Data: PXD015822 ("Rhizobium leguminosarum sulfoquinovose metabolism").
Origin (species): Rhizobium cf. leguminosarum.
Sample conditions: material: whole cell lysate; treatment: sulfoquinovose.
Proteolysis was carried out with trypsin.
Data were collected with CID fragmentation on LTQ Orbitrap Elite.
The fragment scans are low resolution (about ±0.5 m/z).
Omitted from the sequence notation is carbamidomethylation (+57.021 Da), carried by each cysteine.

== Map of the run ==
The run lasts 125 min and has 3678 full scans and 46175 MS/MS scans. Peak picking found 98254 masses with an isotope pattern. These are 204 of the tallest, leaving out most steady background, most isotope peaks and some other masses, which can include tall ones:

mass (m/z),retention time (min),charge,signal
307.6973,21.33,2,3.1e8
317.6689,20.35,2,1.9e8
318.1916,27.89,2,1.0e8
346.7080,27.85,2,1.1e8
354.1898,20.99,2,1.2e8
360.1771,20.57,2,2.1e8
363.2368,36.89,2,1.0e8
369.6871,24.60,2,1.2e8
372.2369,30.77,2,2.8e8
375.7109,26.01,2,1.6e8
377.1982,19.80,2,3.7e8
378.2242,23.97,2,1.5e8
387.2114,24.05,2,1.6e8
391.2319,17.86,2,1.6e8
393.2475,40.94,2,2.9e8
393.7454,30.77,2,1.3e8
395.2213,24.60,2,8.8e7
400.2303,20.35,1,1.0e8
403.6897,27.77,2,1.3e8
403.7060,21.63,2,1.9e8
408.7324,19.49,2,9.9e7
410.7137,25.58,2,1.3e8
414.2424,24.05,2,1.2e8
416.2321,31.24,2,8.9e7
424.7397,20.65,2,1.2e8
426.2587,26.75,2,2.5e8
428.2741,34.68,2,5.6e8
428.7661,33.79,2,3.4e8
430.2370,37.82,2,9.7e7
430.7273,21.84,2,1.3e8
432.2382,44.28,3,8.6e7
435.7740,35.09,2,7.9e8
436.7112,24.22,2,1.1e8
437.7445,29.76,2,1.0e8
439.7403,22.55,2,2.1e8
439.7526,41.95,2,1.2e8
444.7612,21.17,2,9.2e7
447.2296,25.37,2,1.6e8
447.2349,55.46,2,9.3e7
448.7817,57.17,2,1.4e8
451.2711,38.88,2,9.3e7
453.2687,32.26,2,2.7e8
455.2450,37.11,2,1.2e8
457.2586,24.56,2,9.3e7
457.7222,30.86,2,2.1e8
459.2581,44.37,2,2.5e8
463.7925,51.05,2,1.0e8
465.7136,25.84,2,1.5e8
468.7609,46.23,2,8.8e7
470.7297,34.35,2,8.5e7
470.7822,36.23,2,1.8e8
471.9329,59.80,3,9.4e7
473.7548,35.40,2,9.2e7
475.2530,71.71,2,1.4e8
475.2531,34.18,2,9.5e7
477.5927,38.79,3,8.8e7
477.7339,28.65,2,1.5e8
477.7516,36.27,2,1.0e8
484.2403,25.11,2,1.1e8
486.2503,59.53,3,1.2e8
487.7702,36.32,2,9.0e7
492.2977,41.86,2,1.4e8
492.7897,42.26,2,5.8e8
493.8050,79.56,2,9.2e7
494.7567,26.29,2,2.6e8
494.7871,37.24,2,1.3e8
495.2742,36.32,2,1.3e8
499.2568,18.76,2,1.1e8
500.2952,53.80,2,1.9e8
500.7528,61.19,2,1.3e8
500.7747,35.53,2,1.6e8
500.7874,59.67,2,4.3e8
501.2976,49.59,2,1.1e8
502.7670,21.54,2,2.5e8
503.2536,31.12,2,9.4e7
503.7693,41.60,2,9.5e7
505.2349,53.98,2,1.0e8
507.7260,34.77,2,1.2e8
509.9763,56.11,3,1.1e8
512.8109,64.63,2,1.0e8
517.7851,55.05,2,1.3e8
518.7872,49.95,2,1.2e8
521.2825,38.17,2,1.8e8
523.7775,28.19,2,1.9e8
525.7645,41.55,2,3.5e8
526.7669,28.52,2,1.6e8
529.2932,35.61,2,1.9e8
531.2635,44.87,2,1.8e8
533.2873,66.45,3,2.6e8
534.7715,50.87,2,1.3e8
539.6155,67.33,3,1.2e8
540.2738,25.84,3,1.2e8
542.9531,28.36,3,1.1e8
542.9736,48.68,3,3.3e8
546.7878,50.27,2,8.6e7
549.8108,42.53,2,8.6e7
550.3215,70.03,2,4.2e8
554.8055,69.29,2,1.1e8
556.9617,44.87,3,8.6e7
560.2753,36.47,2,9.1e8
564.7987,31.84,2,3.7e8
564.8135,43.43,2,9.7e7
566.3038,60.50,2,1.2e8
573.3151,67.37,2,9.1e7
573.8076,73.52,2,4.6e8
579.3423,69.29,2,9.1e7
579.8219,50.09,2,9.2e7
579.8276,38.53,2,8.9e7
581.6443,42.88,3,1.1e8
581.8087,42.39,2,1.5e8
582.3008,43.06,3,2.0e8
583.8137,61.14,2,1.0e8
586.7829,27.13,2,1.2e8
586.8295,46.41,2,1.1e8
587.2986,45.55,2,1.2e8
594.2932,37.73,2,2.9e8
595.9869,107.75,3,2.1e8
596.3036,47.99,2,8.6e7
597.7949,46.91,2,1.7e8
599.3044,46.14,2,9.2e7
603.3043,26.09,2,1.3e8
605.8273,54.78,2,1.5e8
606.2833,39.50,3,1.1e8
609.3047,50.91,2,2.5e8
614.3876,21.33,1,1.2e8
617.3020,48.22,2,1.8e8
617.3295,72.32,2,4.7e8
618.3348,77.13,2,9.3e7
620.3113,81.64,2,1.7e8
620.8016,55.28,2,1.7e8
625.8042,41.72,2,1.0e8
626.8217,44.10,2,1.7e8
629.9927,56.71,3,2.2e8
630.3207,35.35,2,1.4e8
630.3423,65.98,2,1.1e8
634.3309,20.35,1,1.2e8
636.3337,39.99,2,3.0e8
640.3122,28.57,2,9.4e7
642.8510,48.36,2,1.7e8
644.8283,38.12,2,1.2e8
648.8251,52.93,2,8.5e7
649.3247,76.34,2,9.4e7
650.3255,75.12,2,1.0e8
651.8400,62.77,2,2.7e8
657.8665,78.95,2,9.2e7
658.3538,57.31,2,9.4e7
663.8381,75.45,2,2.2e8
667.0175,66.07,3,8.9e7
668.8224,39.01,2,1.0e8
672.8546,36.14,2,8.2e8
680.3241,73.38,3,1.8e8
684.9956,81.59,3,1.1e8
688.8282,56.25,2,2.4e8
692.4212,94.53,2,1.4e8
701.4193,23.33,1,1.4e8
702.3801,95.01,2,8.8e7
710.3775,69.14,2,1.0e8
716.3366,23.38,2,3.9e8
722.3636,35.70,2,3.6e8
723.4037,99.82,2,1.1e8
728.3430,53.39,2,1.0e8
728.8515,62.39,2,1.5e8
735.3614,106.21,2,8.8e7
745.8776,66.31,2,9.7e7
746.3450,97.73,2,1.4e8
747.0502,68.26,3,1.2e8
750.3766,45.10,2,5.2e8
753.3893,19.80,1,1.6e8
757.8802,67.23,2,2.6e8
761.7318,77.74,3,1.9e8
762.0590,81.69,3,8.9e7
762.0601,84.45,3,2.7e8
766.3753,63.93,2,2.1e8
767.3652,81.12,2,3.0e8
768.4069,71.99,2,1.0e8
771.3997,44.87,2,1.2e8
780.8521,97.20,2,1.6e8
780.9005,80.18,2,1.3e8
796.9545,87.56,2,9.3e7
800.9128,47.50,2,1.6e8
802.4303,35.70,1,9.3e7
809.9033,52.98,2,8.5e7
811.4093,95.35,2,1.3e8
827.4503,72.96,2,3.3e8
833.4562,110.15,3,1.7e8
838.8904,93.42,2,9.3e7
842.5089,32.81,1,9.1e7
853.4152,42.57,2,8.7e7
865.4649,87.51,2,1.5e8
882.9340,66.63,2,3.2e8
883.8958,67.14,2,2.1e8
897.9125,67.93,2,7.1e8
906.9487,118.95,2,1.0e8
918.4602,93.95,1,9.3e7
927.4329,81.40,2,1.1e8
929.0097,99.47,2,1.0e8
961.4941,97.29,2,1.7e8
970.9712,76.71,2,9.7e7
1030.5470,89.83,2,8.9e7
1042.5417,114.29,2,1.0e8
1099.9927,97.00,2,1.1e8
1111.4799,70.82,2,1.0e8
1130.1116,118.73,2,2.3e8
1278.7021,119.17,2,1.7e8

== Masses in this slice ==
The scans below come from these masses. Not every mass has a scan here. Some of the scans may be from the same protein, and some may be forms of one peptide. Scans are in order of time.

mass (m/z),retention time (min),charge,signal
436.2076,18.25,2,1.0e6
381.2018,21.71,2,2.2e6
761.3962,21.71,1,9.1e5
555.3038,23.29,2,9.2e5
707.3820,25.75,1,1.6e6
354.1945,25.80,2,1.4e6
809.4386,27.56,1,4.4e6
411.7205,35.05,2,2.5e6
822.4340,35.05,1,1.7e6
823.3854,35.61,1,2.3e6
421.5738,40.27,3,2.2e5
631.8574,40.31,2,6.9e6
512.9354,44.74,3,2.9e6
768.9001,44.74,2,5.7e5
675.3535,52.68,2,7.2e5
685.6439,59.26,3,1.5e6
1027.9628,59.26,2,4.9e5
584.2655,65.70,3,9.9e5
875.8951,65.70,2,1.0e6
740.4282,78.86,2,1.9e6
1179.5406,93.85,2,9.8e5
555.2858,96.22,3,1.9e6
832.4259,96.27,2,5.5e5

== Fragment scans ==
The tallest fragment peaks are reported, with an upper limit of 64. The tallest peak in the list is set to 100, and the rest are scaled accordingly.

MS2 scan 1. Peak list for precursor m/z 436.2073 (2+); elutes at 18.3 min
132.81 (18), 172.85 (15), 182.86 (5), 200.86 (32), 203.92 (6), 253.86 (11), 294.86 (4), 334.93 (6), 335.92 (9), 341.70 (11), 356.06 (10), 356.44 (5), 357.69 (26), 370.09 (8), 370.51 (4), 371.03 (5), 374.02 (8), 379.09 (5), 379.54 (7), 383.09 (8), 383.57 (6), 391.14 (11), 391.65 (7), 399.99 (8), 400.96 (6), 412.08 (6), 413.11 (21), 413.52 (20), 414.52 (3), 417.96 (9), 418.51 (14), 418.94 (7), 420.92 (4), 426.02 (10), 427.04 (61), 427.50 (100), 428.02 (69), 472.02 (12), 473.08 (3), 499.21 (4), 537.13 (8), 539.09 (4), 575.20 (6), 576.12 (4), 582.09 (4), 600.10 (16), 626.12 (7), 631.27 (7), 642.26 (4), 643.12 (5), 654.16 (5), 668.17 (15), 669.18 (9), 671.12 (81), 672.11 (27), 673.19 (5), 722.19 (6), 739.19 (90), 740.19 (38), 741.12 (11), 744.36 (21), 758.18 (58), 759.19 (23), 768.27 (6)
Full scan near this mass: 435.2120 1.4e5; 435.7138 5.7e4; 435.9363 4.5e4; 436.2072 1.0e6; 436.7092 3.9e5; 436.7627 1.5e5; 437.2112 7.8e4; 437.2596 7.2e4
Ranking:
1. ISAQHMAN (0.99)
Source protein: Malate synthase G (glcB, A0A7Y2R1V5, Rhizobium laguerreae)
Annotation:
ion	m/z
y1	132.81
a2	172.85
b2	200.86
y2	203.92
y3	334.93
y6^2	335.92
y7^2	379.54
b4-NH3	383.09
b4	399.99
parent-H2O^2	427.50
parent-NH3^2	428.02
y4	472.02
y4 isotope	473.08
b5	537.13
y5-H2O	582.09
y5	600.10
y6-NH3	654.16
b6	668.17
y6	671.12
y6 isotope	672.11
b7-NH3	722.19
b7	739.19
b7 isotope	740.19
y7	758.18
y7 isotope	759.19

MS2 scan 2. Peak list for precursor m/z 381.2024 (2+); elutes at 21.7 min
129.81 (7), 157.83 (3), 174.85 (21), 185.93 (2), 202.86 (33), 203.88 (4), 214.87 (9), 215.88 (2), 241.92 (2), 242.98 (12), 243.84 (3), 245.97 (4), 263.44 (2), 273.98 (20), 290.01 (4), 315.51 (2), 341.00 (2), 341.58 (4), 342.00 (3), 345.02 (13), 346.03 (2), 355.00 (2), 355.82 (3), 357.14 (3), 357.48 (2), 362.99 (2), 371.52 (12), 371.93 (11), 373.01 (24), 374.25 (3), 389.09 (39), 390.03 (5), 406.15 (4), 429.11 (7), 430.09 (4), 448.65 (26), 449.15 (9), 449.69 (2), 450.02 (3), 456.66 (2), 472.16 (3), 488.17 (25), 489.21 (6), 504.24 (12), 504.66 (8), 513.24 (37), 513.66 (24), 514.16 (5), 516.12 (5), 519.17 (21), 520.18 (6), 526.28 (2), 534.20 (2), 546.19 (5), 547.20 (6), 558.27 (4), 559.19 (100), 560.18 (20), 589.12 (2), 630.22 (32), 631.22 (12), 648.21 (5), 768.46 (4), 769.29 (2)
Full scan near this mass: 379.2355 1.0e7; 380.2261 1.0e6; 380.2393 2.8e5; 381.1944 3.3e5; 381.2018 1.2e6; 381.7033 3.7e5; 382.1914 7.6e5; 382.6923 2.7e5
Ranking:
1. MAAVVDR (0.99)
Source protein: Malate synthase G (glcB, A0A7Y2R1V5, Rhizobium laguerreae)
Annotation:
ion	m/z
y1 or a2	174.85
b2	202.86
a3	245.97
b3	273.98
y2	290.01
a4	345.02
b4	373.01
y3	389.09
y3 isotope	390.03
b5	472.16
y4	488.17
y4 isotope	489.21
y5	559.19
y5 isotope	560.18
y6	630.22
y6 isotope	631.22

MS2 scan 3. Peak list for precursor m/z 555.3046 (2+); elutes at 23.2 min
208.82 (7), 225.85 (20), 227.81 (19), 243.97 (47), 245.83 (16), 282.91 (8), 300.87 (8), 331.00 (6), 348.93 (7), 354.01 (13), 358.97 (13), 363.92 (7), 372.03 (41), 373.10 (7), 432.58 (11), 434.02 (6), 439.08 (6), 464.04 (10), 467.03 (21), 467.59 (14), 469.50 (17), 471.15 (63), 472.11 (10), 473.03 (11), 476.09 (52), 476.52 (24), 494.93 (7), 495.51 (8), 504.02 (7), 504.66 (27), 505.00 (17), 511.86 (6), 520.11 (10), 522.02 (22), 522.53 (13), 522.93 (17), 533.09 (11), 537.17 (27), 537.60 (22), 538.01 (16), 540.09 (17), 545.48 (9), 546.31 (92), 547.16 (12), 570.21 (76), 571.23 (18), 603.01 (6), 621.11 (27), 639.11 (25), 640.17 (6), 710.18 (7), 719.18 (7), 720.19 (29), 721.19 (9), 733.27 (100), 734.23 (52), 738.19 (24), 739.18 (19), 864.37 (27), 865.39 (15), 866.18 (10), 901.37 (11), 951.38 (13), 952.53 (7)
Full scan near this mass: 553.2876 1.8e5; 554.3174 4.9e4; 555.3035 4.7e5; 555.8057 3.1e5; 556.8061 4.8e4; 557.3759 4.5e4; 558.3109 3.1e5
Ranking:
1. TGSMYVVKPK (0.99)
Source protein: Malate synthase G (glcB, A0A7Y2R1V5, Rhizobium laguerreae)
Annotation:
ion	m/z
y2	243.97
b3	245.83
a4	348.93
y3-H2O	354.01
b4-H2O	358.97
y3	372.03
y3 isotope	373.10
y7^2	432.58
y4	471.15
y4 isotope	472.11
y8^2	476.09
y9^2	504.66
b5-H2O	522.02
b5	540.09
parent-H2O^2	546.31
y5	570.21
y5 isotope	571.23
b6-H2O	621.11
b6	639.11
b6 isotope	640.17
a7	710.18
b7-H2O	720.19
b7-H2O isotope	721.19
y6	733.27
y6 isotope	734.23
b7	738.19
y7	864.37
y7 isotope	865.39
y8	951.38
y8 isotope	952.53

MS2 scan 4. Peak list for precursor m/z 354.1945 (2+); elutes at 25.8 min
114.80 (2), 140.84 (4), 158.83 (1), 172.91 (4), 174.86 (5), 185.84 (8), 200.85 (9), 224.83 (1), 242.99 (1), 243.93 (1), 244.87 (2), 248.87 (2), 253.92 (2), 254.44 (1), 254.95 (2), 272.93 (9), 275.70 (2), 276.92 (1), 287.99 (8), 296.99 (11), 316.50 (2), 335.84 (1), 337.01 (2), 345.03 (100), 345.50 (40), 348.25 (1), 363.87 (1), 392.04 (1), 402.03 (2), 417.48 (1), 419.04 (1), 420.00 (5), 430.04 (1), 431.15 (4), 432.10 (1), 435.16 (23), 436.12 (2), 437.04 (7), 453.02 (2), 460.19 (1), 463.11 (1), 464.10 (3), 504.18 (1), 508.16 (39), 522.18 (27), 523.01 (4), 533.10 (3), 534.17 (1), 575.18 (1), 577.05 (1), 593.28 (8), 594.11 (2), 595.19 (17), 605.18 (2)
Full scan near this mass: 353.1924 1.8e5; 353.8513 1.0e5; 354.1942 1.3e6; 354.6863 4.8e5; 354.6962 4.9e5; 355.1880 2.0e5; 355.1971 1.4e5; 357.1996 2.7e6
Ranking:
1. GGASFIR (0.95)
Source protein: Malate synthase G (glcB, A0A7Y2R1V5, Rhizobium laguerreae)
Annotation:
ion	m/z
y1	174.86
b3	185.84
b4	272.93
y2	287.99
y5^2	296.99
parent-H2O^2	345.03
b5-H2O	402.03
b5	420.00
y3	435.16
y3 isotope	436.12
y4	522.18
y4 isotope	523.01
b6	533.10
b6 isotope	534.17
y5	593.28
y5 isotope	594.11

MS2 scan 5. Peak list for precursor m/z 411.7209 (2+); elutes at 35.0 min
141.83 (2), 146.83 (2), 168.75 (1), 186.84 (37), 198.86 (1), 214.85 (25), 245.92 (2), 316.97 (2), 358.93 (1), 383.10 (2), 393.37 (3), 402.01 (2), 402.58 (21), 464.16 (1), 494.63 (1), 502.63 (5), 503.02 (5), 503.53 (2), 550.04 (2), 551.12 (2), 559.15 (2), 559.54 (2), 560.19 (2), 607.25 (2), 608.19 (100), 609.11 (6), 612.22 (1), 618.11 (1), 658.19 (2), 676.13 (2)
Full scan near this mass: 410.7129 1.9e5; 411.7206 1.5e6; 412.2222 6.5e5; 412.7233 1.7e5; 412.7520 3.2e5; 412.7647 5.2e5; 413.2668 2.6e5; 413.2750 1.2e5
Ranking:
1. DVGSFAVK (0.99)
Source protein: Malate synthase G (glcB, A0A7Y2R1V5, Rhizobium laguerreae)
Annotation:
ion	m/z
y1	146.83
a2	186.84
b2	214.85
y2	245.92
y3	316.97
b4	358.93
parent-H2O^2	402.58
y5	551.12
b6-H2O	559.15
y6	608.19
y6 isotope	609.11
b7-H2O	658.19
b7	676.13

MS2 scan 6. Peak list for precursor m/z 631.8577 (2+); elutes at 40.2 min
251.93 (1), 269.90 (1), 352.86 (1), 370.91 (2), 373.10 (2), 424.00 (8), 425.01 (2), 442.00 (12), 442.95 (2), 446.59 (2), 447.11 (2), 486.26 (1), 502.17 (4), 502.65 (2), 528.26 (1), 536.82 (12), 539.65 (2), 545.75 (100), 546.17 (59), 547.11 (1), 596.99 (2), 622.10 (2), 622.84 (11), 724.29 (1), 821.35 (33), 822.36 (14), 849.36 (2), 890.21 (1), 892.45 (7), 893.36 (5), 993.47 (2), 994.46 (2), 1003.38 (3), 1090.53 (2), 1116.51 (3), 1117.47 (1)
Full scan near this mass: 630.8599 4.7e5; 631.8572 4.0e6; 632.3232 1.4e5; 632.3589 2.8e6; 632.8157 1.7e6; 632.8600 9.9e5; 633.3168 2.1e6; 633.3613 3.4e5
Ranking:
1. GDPTAPTHILLK (0.99)
Source protein: Malate synthase G (glcB, A0A7Y2R1V5, Rhizobium laguerreae)
Annotation:
ion	m/z
b5-H2O	424.00
b5-H2O isotope	425.01
b5	442.00
b5 isotope	442.95
y8^2	447.11
y4	486.26
b10^2	502.17
y10-H2O^2	536.82
y10^2	545.75
parent-H2O^2	622.84
y7	821.35
y7 isotope	822.36
y8	892.45
y9	993.47
y9 isotope	994.46
b10	1003.38
b11	1116.51
b11 isotope	1117.47

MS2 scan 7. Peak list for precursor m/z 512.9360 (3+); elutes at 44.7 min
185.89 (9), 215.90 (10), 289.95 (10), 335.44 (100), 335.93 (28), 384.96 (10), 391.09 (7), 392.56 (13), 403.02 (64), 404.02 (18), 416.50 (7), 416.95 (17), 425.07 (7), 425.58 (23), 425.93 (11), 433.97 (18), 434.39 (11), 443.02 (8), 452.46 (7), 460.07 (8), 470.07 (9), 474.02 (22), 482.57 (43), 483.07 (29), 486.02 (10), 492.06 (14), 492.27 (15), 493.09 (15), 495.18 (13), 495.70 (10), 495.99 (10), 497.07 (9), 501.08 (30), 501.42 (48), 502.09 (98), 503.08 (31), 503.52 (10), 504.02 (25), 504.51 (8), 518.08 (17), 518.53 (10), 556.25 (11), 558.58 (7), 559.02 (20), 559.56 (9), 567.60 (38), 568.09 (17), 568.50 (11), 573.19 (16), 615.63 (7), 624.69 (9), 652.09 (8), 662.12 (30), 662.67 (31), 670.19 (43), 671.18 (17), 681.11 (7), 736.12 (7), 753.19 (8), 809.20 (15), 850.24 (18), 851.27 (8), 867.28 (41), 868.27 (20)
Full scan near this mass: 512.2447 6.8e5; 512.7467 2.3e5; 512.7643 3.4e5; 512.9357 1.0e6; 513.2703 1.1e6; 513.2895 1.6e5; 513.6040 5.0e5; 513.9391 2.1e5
Ranking:
1. NVGHLMTNPAVLDR (0.99)
Source protein: a variant or close relative of Malate synthase G (glcB, A0A7Y2R1V5, Rhizobium laguerreae)
Annotation:
ion	m/z
a2	185.89
y2	289.95
y6^2	335.44
b4-NH3	391.09
y7^2	392.56
y3	403.02
y3 isotope	404.02
b8-H2O^2	425.07
b8^2 or y8-H2O^2	434.39
y8^2	443.02
b9^2	482.57
y4	502.09
y4 isotope	503.08
b10^2	518.08
b11-H2O^2	558.58
b11^2	567.60
y5	573.19
b12^2 or y11-H2O^2	624.69
b6	652.09
y12^2	662.67
y6	670.19
y6 isotope	671.18
b7-NH3	736.12
b7	753.19
b8	867.28
b8 isotope	868.27

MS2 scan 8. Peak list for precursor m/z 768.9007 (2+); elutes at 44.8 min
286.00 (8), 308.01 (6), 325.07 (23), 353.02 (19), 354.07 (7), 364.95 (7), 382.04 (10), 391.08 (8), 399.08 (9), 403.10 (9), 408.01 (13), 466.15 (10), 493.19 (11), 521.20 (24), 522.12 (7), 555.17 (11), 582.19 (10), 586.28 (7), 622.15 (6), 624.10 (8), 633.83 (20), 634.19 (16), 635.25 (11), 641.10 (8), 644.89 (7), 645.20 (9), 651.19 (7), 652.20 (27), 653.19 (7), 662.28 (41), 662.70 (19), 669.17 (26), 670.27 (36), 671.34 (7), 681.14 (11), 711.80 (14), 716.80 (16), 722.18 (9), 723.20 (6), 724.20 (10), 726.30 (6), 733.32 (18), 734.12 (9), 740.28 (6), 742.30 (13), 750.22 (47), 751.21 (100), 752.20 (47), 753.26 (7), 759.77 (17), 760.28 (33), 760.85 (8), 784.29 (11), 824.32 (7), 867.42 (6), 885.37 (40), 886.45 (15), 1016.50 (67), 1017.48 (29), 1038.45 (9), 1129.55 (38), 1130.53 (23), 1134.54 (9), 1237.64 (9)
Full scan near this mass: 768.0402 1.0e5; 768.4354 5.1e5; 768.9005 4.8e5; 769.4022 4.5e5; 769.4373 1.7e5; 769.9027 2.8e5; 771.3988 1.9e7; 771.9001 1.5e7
Same neutral mass as scan 7, at another charge and at about the same time. The peaks in common include scan 7's b6, b7, y3, y6 and y12^2.
Ranking:
1. NVGHLMTNPAVLDR (0.99)
Source protein: a variant or close relative of Malate synthase G (glcB, A0A7Y2R1V5, Rhizobium laguerreae)
Annotation:
ion	m/z
b4-NH3	391.08
y3	403.10
b4	408.01
a5	493.19
b5	521.20
b5 isotope	522.12
y5-H2O	555.17
y11^2	633.83
b6-H2O	634.19
b6	652.20
y12^2	662.28
y6	670.27
y6 isotope	671.34
y13^2	711.80
b7	753.26
parent-H2O^2	760.28
y7	784.29
y8	885.37
y8 isotope	886.45
y9	1016.50
y9 isotope	1017.48
y10	1129.55
y10 isotope	1130.53
b11	1134.54

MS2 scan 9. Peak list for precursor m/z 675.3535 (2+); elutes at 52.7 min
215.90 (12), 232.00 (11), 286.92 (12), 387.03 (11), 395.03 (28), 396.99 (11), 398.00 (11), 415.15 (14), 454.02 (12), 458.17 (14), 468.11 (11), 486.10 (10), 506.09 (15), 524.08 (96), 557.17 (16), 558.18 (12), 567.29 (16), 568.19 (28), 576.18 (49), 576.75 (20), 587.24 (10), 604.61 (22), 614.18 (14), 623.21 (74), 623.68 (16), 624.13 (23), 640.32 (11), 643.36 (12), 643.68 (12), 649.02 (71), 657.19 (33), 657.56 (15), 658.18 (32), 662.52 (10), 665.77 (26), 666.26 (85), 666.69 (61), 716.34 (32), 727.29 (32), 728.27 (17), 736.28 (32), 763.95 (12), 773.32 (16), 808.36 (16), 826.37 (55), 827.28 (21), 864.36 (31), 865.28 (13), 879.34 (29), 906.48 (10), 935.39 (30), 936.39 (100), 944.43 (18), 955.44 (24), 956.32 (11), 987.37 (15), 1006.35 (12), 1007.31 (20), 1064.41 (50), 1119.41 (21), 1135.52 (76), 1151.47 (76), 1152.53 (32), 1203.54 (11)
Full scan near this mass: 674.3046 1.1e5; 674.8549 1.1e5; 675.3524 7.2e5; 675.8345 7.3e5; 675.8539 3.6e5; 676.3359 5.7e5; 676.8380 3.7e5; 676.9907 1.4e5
Ranking:
1. VVSEAQIVETM(+15.99)K (0.80)
2. VVTDAQIVETM(+15.99)K (0.15)
Source protein: Malate synthase G (glcB, A0A7Y2R1V5, Rhizobium laguerreae), if the peptide is right
Annotation (first sequence):
ion	m/z
y3	395.03
b4	415.15
a5	458.17
b5-H2O	468.11
b5	486.10
y4-H2O	506.09
y4	524.08
y10^2	576.18
b6	614.18
y5	623.21
parent-H2O^2	666.26
b7	727.29
b7 isotope	728.27
y6	736.28
b8-H2O	808.36
b8	826.37
b8 isotope	827.28
y7	864.36
y7 isotope	865.28
y8	935.39
b9	955.44
b9 isotope	956.32
y9	1064.41
y10	1151.47
y10 isotope	1152.53
b11	1203.54

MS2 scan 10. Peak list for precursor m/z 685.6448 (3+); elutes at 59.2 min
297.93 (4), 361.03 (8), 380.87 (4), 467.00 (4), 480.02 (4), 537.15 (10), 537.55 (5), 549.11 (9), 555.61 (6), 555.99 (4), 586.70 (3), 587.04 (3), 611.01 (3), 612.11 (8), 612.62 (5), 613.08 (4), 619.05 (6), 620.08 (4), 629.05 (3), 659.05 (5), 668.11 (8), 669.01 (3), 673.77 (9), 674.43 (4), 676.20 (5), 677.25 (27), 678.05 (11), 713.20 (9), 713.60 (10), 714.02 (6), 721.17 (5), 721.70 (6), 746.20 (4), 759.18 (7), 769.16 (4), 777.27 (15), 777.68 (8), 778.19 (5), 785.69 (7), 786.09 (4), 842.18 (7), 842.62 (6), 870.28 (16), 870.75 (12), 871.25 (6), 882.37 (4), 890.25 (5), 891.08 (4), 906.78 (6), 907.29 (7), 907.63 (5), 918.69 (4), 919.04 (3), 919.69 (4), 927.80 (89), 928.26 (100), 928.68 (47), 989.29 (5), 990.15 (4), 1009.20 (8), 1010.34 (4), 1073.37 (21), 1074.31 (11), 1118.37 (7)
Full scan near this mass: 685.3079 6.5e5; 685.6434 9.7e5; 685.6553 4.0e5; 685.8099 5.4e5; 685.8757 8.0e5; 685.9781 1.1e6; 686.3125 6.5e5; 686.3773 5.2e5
Ranking:
1. SIDGEQAMLTDGSHFAGYR (0.99)
Source protein: Malate synthase G (glcB, A0A7Y2R1V5, Rhizobium laguerreae)
Annotation:
ion	m/z
y11^2 or b6-H2O	612.11
y13^2	713.60
y14^2	777.27
y16^2	870.28
y17^2	928.26

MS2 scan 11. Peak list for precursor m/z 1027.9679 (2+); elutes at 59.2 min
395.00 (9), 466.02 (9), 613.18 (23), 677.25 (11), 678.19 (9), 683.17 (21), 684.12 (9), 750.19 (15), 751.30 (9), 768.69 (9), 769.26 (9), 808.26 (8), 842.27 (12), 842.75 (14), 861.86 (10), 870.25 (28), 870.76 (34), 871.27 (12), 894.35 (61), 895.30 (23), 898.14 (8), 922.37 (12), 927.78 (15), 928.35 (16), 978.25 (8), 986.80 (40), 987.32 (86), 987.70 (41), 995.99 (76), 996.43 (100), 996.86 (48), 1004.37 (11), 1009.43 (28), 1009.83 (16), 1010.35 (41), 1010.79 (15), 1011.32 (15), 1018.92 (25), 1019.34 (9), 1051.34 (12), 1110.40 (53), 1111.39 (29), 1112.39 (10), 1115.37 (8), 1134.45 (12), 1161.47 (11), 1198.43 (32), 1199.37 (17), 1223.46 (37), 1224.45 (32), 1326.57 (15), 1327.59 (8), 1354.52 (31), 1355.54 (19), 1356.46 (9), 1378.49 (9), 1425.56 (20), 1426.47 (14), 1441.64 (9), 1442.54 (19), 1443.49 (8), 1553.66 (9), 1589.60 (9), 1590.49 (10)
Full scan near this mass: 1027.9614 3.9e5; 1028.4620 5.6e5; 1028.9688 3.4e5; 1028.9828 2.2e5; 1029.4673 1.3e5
Ranking:
1. SIDGEQAMLTDGSHFAGYR (0.99)
Source protein: Malate synthase G (glcB, A0A7Y2R1V5, Rhizobium laguerreae)
Annotation:
ion	m/z
y3	395.00
y4	466.02
y5 or b6-NH3	613.18
b7-H2O	683.17
y6	750.19
y6 isotope	751.30
y16^2	870.76
y8	894.35
y8 isotope	895.30
y17^2	927.78
b9-NH3	928.35
y9	1009.43
parent-H2O^2	1018.92
y10	1110.40
y10 isotope	1111.39
b11	1161.47
y11	1223.46
y11 isotope	1224.45
y12	1354.52
y12 isotope	1355.54
y13	1425.56
y13 isotope	1426.47
b14	1442.54
b14 isotope	1443.49
y14	1553.66
b15	1589.60
b15 isotope	1590.49

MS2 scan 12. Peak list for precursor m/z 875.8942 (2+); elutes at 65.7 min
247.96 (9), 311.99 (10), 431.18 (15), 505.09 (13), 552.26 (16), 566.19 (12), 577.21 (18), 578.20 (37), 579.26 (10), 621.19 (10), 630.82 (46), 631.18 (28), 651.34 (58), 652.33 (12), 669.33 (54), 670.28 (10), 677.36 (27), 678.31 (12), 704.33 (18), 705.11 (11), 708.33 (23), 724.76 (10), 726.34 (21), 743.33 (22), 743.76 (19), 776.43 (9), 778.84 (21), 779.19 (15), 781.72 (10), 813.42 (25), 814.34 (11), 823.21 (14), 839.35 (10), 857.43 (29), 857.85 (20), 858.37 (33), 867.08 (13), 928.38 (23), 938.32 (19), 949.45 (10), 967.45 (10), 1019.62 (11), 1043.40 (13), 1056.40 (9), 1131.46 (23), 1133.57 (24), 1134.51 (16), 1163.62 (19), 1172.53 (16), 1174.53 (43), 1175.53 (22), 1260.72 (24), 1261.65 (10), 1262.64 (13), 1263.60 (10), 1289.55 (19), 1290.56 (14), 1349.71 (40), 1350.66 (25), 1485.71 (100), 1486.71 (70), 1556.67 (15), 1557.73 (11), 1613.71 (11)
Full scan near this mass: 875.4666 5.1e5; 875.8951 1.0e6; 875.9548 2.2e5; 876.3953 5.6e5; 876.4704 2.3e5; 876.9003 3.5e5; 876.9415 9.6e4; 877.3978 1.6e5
Ranking:
1. HGAPVDMDDYQSFLR (0.99)
Source protein: Malate synthase G (glcB, A0A7Y2R1V5, Rhizobium laguerreae)
Annotation:
ion	m/z
b6	577.21
b7	708.33
y12^2	743.33
y13^2	778.84
y6	813.42
y6 isotope	814.34
b8	823.21
parent-H2O^2	867.08
y7	928.38
b9	938.32
y8	1043.40
y9	1174.53
y9 isotope	1175.53
y10	1289.55
y10 isotope	1290.56
y12	1485.71
y12 isotope	1486.71
y13	1556.67
y13 isotope	1557.73
y14	1613.71

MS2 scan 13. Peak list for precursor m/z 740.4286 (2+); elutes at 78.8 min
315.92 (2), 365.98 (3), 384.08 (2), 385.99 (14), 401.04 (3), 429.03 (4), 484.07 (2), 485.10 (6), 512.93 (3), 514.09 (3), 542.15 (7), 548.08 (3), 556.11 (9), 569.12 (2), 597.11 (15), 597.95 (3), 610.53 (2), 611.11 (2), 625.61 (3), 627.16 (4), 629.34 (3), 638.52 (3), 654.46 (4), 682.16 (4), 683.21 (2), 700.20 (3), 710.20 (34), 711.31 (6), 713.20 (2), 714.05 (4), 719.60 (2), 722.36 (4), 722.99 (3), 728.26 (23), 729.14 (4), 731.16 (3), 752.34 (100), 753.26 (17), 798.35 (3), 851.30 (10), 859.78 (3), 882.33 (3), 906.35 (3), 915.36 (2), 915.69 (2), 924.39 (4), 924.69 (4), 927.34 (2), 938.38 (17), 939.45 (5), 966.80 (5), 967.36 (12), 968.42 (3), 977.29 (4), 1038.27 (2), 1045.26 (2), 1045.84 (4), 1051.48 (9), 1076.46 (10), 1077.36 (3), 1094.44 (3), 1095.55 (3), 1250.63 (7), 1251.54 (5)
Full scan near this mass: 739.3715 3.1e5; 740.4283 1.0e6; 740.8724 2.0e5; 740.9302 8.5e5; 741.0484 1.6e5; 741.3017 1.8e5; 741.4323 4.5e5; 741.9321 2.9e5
Ranking:
1. LSDILSVPVAVRPN (0.99)
Source protein: Malate synthase G (glcB, A0A7Y2R1V5, Rhizobium laguerreae)
Annotation:
ion	m/z
b3	315.92
y3	385.99
a4	401.04
b4	429.03
y4	485.10
b5	542.15
y5	556.11
b6-H2O	611.11
b6	629.34
b7-H2O	710.20
b7-H2O isotope	711.31
b7	728.26
b7 isotope	729.14
y7	752.34
y7 isotope	753.26
y8	851.30
b9-H2O	906.35
b9	924.39
y9	938.38
y9 isotope	939.45
a10	967.36
y10	1051.48
b11-H2O	1076.46
b11-H2O isotope	1077.36
b11	1094.44
b11 isotope	1095.55
b12	1250.63
b12 isotope	1251.54

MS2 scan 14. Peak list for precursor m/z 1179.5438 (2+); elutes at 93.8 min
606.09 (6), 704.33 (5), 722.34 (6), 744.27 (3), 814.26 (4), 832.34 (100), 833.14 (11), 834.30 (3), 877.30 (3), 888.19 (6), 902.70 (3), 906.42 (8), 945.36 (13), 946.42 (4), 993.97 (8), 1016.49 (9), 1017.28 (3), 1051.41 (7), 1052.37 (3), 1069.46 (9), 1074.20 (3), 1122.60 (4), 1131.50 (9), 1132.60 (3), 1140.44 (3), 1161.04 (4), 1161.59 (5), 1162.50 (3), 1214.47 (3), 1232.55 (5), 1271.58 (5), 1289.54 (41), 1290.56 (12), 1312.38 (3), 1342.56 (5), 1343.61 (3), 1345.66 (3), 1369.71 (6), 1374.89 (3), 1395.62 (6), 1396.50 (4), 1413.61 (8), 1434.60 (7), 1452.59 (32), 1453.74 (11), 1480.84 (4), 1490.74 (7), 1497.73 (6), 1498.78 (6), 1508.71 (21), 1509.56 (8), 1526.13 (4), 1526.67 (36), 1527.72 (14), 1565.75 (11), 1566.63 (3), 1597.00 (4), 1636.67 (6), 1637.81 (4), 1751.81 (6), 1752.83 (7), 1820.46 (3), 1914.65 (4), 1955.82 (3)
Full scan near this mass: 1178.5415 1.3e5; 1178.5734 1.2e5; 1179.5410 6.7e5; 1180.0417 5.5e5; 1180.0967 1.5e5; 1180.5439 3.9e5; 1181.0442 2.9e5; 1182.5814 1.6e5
Ranking:
1. WGSLYDALYGTDAIPESDGAEK (0.99)
Source protein: Malate synthase G (glcB, A0A7Y2R1V5, Rhizobium laguerreae)
Annotation:
ion	m/z
b6-H2O	704.33
b6	722.34
y8-H2O	814.26
y8	832.34
b8	906.42
y9	945.36
y9 isotope	946.42
y10	1016.49
b9-H2O	1051.41
b9-H2O isotope	1052.37
b9	1069.46
y11	1131.50
y11 isotope	1132.60
y12-H2O	1214.47
y12	1232.55
y13-H2O	1271.58
y13	1289.54
y13 isotope	1290.56
b12	1342.56
b12 isotope	1343.61
b13-H2O	1395.62
b13-H2O isotope	1396.50
b13	1413.61
y14-H2O	1434.60
y14	1452.59
y14 isotope	1453.74
b14-H2O	1508.71
b14-H2O isotope	1509.56
b14	1526.67
b14 isotope	1527.72
y15	1565.75
y15 isotope	1566.63
y16	1636.67
y16 isotope	1637.81
y17	1751.81
b16	1752.83

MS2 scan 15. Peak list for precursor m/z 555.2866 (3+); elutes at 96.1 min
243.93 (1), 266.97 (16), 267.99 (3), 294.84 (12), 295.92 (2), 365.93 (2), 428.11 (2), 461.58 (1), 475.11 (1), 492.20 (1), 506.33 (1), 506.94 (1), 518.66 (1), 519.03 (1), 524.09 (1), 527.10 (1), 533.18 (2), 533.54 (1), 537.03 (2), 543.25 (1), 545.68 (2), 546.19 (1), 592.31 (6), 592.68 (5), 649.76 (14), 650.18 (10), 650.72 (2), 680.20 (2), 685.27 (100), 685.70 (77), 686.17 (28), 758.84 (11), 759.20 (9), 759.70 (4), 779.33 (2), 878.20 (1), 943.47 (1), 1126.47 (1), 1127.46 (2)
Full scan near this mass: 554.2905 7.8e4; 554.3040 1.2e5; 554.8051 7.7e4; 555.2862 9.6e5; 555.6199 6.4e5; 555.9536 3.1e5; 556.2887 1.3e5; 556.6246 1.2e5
Ranking:
1. FFADFSAVVHDLAPK (0.99)
Source protein: Malate synthase G (glcB, A0A7Y2R1V5, Rhizobium laguerreae)
Annotation:
ion	m/z
a2	266.97
b2	294.84
b3	365.93
y4	428.11
y11^2	592.31
y12^2	649.76
y13^2	685.27
y14^2	758.84
y7	779.33

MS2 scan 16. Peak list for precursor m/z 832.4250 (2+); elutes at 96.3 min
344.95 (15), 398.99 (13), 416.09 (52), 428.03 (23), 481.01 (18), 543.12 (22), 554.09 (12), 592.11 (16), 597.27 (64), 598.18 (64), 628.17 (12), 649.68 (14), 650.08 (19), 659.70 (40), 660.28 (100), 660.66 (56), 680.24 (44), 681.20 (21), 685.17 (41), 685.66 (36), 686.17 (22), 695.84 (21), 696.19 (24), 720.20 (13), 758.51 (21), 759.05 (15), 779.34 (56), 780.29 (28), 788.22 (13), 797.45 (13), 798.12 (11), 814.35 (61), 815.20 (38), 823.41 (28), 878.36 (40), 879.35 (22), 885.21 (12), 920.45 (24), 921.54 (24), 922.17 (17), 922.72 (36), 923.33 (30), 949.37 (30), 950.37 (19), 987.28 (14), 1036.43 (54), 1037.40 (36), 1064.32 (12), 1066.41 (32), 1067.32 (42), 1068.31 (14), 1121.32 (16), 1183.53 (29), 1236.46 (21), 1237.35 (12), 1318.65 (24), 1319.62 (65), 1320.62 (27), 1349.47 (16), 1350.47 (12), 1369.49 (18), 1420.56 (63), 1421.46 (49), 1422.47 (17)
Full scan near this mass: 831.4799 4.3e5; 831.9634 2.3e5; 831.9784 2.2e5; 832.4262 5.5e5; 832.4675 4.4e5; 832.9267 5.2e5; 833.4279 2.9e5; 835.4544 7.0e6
The same neutral mass as scan 15, at another charge and at about the same time. The peaks in common include scan 15's y4, y7, y12^2 and y13^2.
Ranking:
1. FFADFSAVVHDLAPK (0.99)
Source protein: Malate synthase G (glcB, A0A7Y2R1V5, Rhizobium laguerreae)
Annotation:
ion	m/z
y4	428.03
b4	481.01
y5	543.12
b5	628.17
y12^2	649.68
y6	680.24
y6 isotope	681.20
y13^2	685.17
y7	779.34
y7 isotope	780.29
parent-H2O^2	823.41
y8	878.36
y8 isotope	879.35
b8	885.21
y9	949.37
y9 isotope	950.37
y10	1036.43
y10 isotope	1037.40
b10	1121.32
y11	1183.53
b11	1236.46
b11 isotope	1237.35
b12	1349.47
b12 isotope	1350.47
y13	1369.49
b13	1420.56
b13 isotope	1421.46

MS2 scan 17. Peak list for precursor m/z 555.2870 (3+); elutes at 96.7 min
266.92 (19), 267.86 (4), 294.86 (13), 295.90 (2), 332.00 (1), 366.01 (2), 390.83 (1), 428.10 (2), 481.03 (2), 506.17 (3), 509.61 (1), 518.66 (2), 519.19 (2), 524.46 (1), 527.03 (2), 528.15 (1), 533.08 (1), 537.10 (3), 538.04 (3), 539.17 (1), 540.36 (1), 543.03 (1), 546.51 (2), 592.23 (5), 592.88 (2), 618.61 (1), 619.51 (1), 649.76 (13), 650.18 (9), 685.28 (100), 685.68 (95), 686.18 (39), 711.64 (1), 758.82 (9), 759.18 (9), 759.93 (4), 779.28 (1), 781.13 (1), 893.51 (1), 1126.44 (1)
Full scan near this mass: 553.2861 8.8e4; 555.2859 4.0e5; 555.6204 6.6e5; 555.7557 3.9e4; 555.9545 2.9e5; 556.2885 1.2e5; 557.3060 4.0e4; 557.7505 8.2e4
Same precursor as scan 15. The peaks in common include that scan's b2, y11^2, y12^2, y13^2 and y14^2.
Ranking:
1. FFADFSAVVHDLAPK (0.99)
Source protein: Malate synthase G (glcB, A0A7Y2R1V5, Rhizobium laguerreae)
Annotation:
ion	m/z
a2	266.92
b2	294.86
b4	481.03
y14^3	506.17
y11^2	592.23
y12^2	649.76
y13^2	685.28
y14^2	758.82

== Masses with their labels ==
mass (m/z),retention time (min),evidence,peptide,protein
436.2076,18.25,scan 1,ISAQHMAN,glcB
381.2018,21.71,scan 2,MAAVVDR,glcB
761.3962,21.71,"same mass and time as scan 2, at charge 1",MAAVVDR,glcB
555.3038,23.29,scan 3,TGSMYVVKPK,glcB
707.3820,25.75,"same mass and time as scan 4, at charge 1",GGASFIR,glcB
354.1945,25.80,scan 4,GGASFIR,glcB
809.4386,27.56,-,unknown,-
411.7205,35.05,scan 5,DVGSFAVK,glcB
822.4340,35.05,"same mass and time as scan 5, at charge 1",DVGSFAVK,glcB
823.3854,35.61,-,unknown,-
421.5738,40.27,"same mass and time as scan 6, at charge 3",GDPTAPTHILLK,glcB
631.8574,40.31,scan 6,GDPTAPTHILLK,glcB
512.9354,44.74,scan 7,NVGHLMTNPAVLDR,a variant or close relative of glcB
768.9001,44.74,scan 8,NVGHLMTNPAVLDR,a variant or close relative of glcB
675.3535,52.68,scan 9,VVSEAQIVETM(+15.99)K (uncertain),"glcB, if the peptide is right"
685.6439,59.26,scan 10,SIDGEQAMLTDGSHFAGYR,glcB
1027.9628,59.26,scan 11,SIDGEQAMLTDGSHFAGYR,glcB
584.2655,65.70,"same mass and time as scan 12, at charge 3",HGAPVDMDDYQSFLR,glcB
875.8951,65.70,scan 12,HGAPVDMDDYQSFLR,glcB
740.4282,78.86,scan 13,LSDILSVPVAVRPN,glcB
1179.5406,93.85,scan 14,WGSLYDALYGTDAIPESDGAEK,glcB
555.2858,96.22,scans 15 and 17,FFADFSAVVHDLAPK,glcB
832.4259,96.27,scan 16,FFADFSAVVHDLAPK,glcB

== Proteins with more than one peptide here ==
- Scans 1, 2, 3, 4, 5, 6, 7, 8, 10, 11, 12, 13, 14, 15, 16 and 17: 12 peptides of Malate synthase G (glcB, A0A7Y2R1V5, Rhizobium laguerreae) or of its close relatives. Scan 9 may belong here too.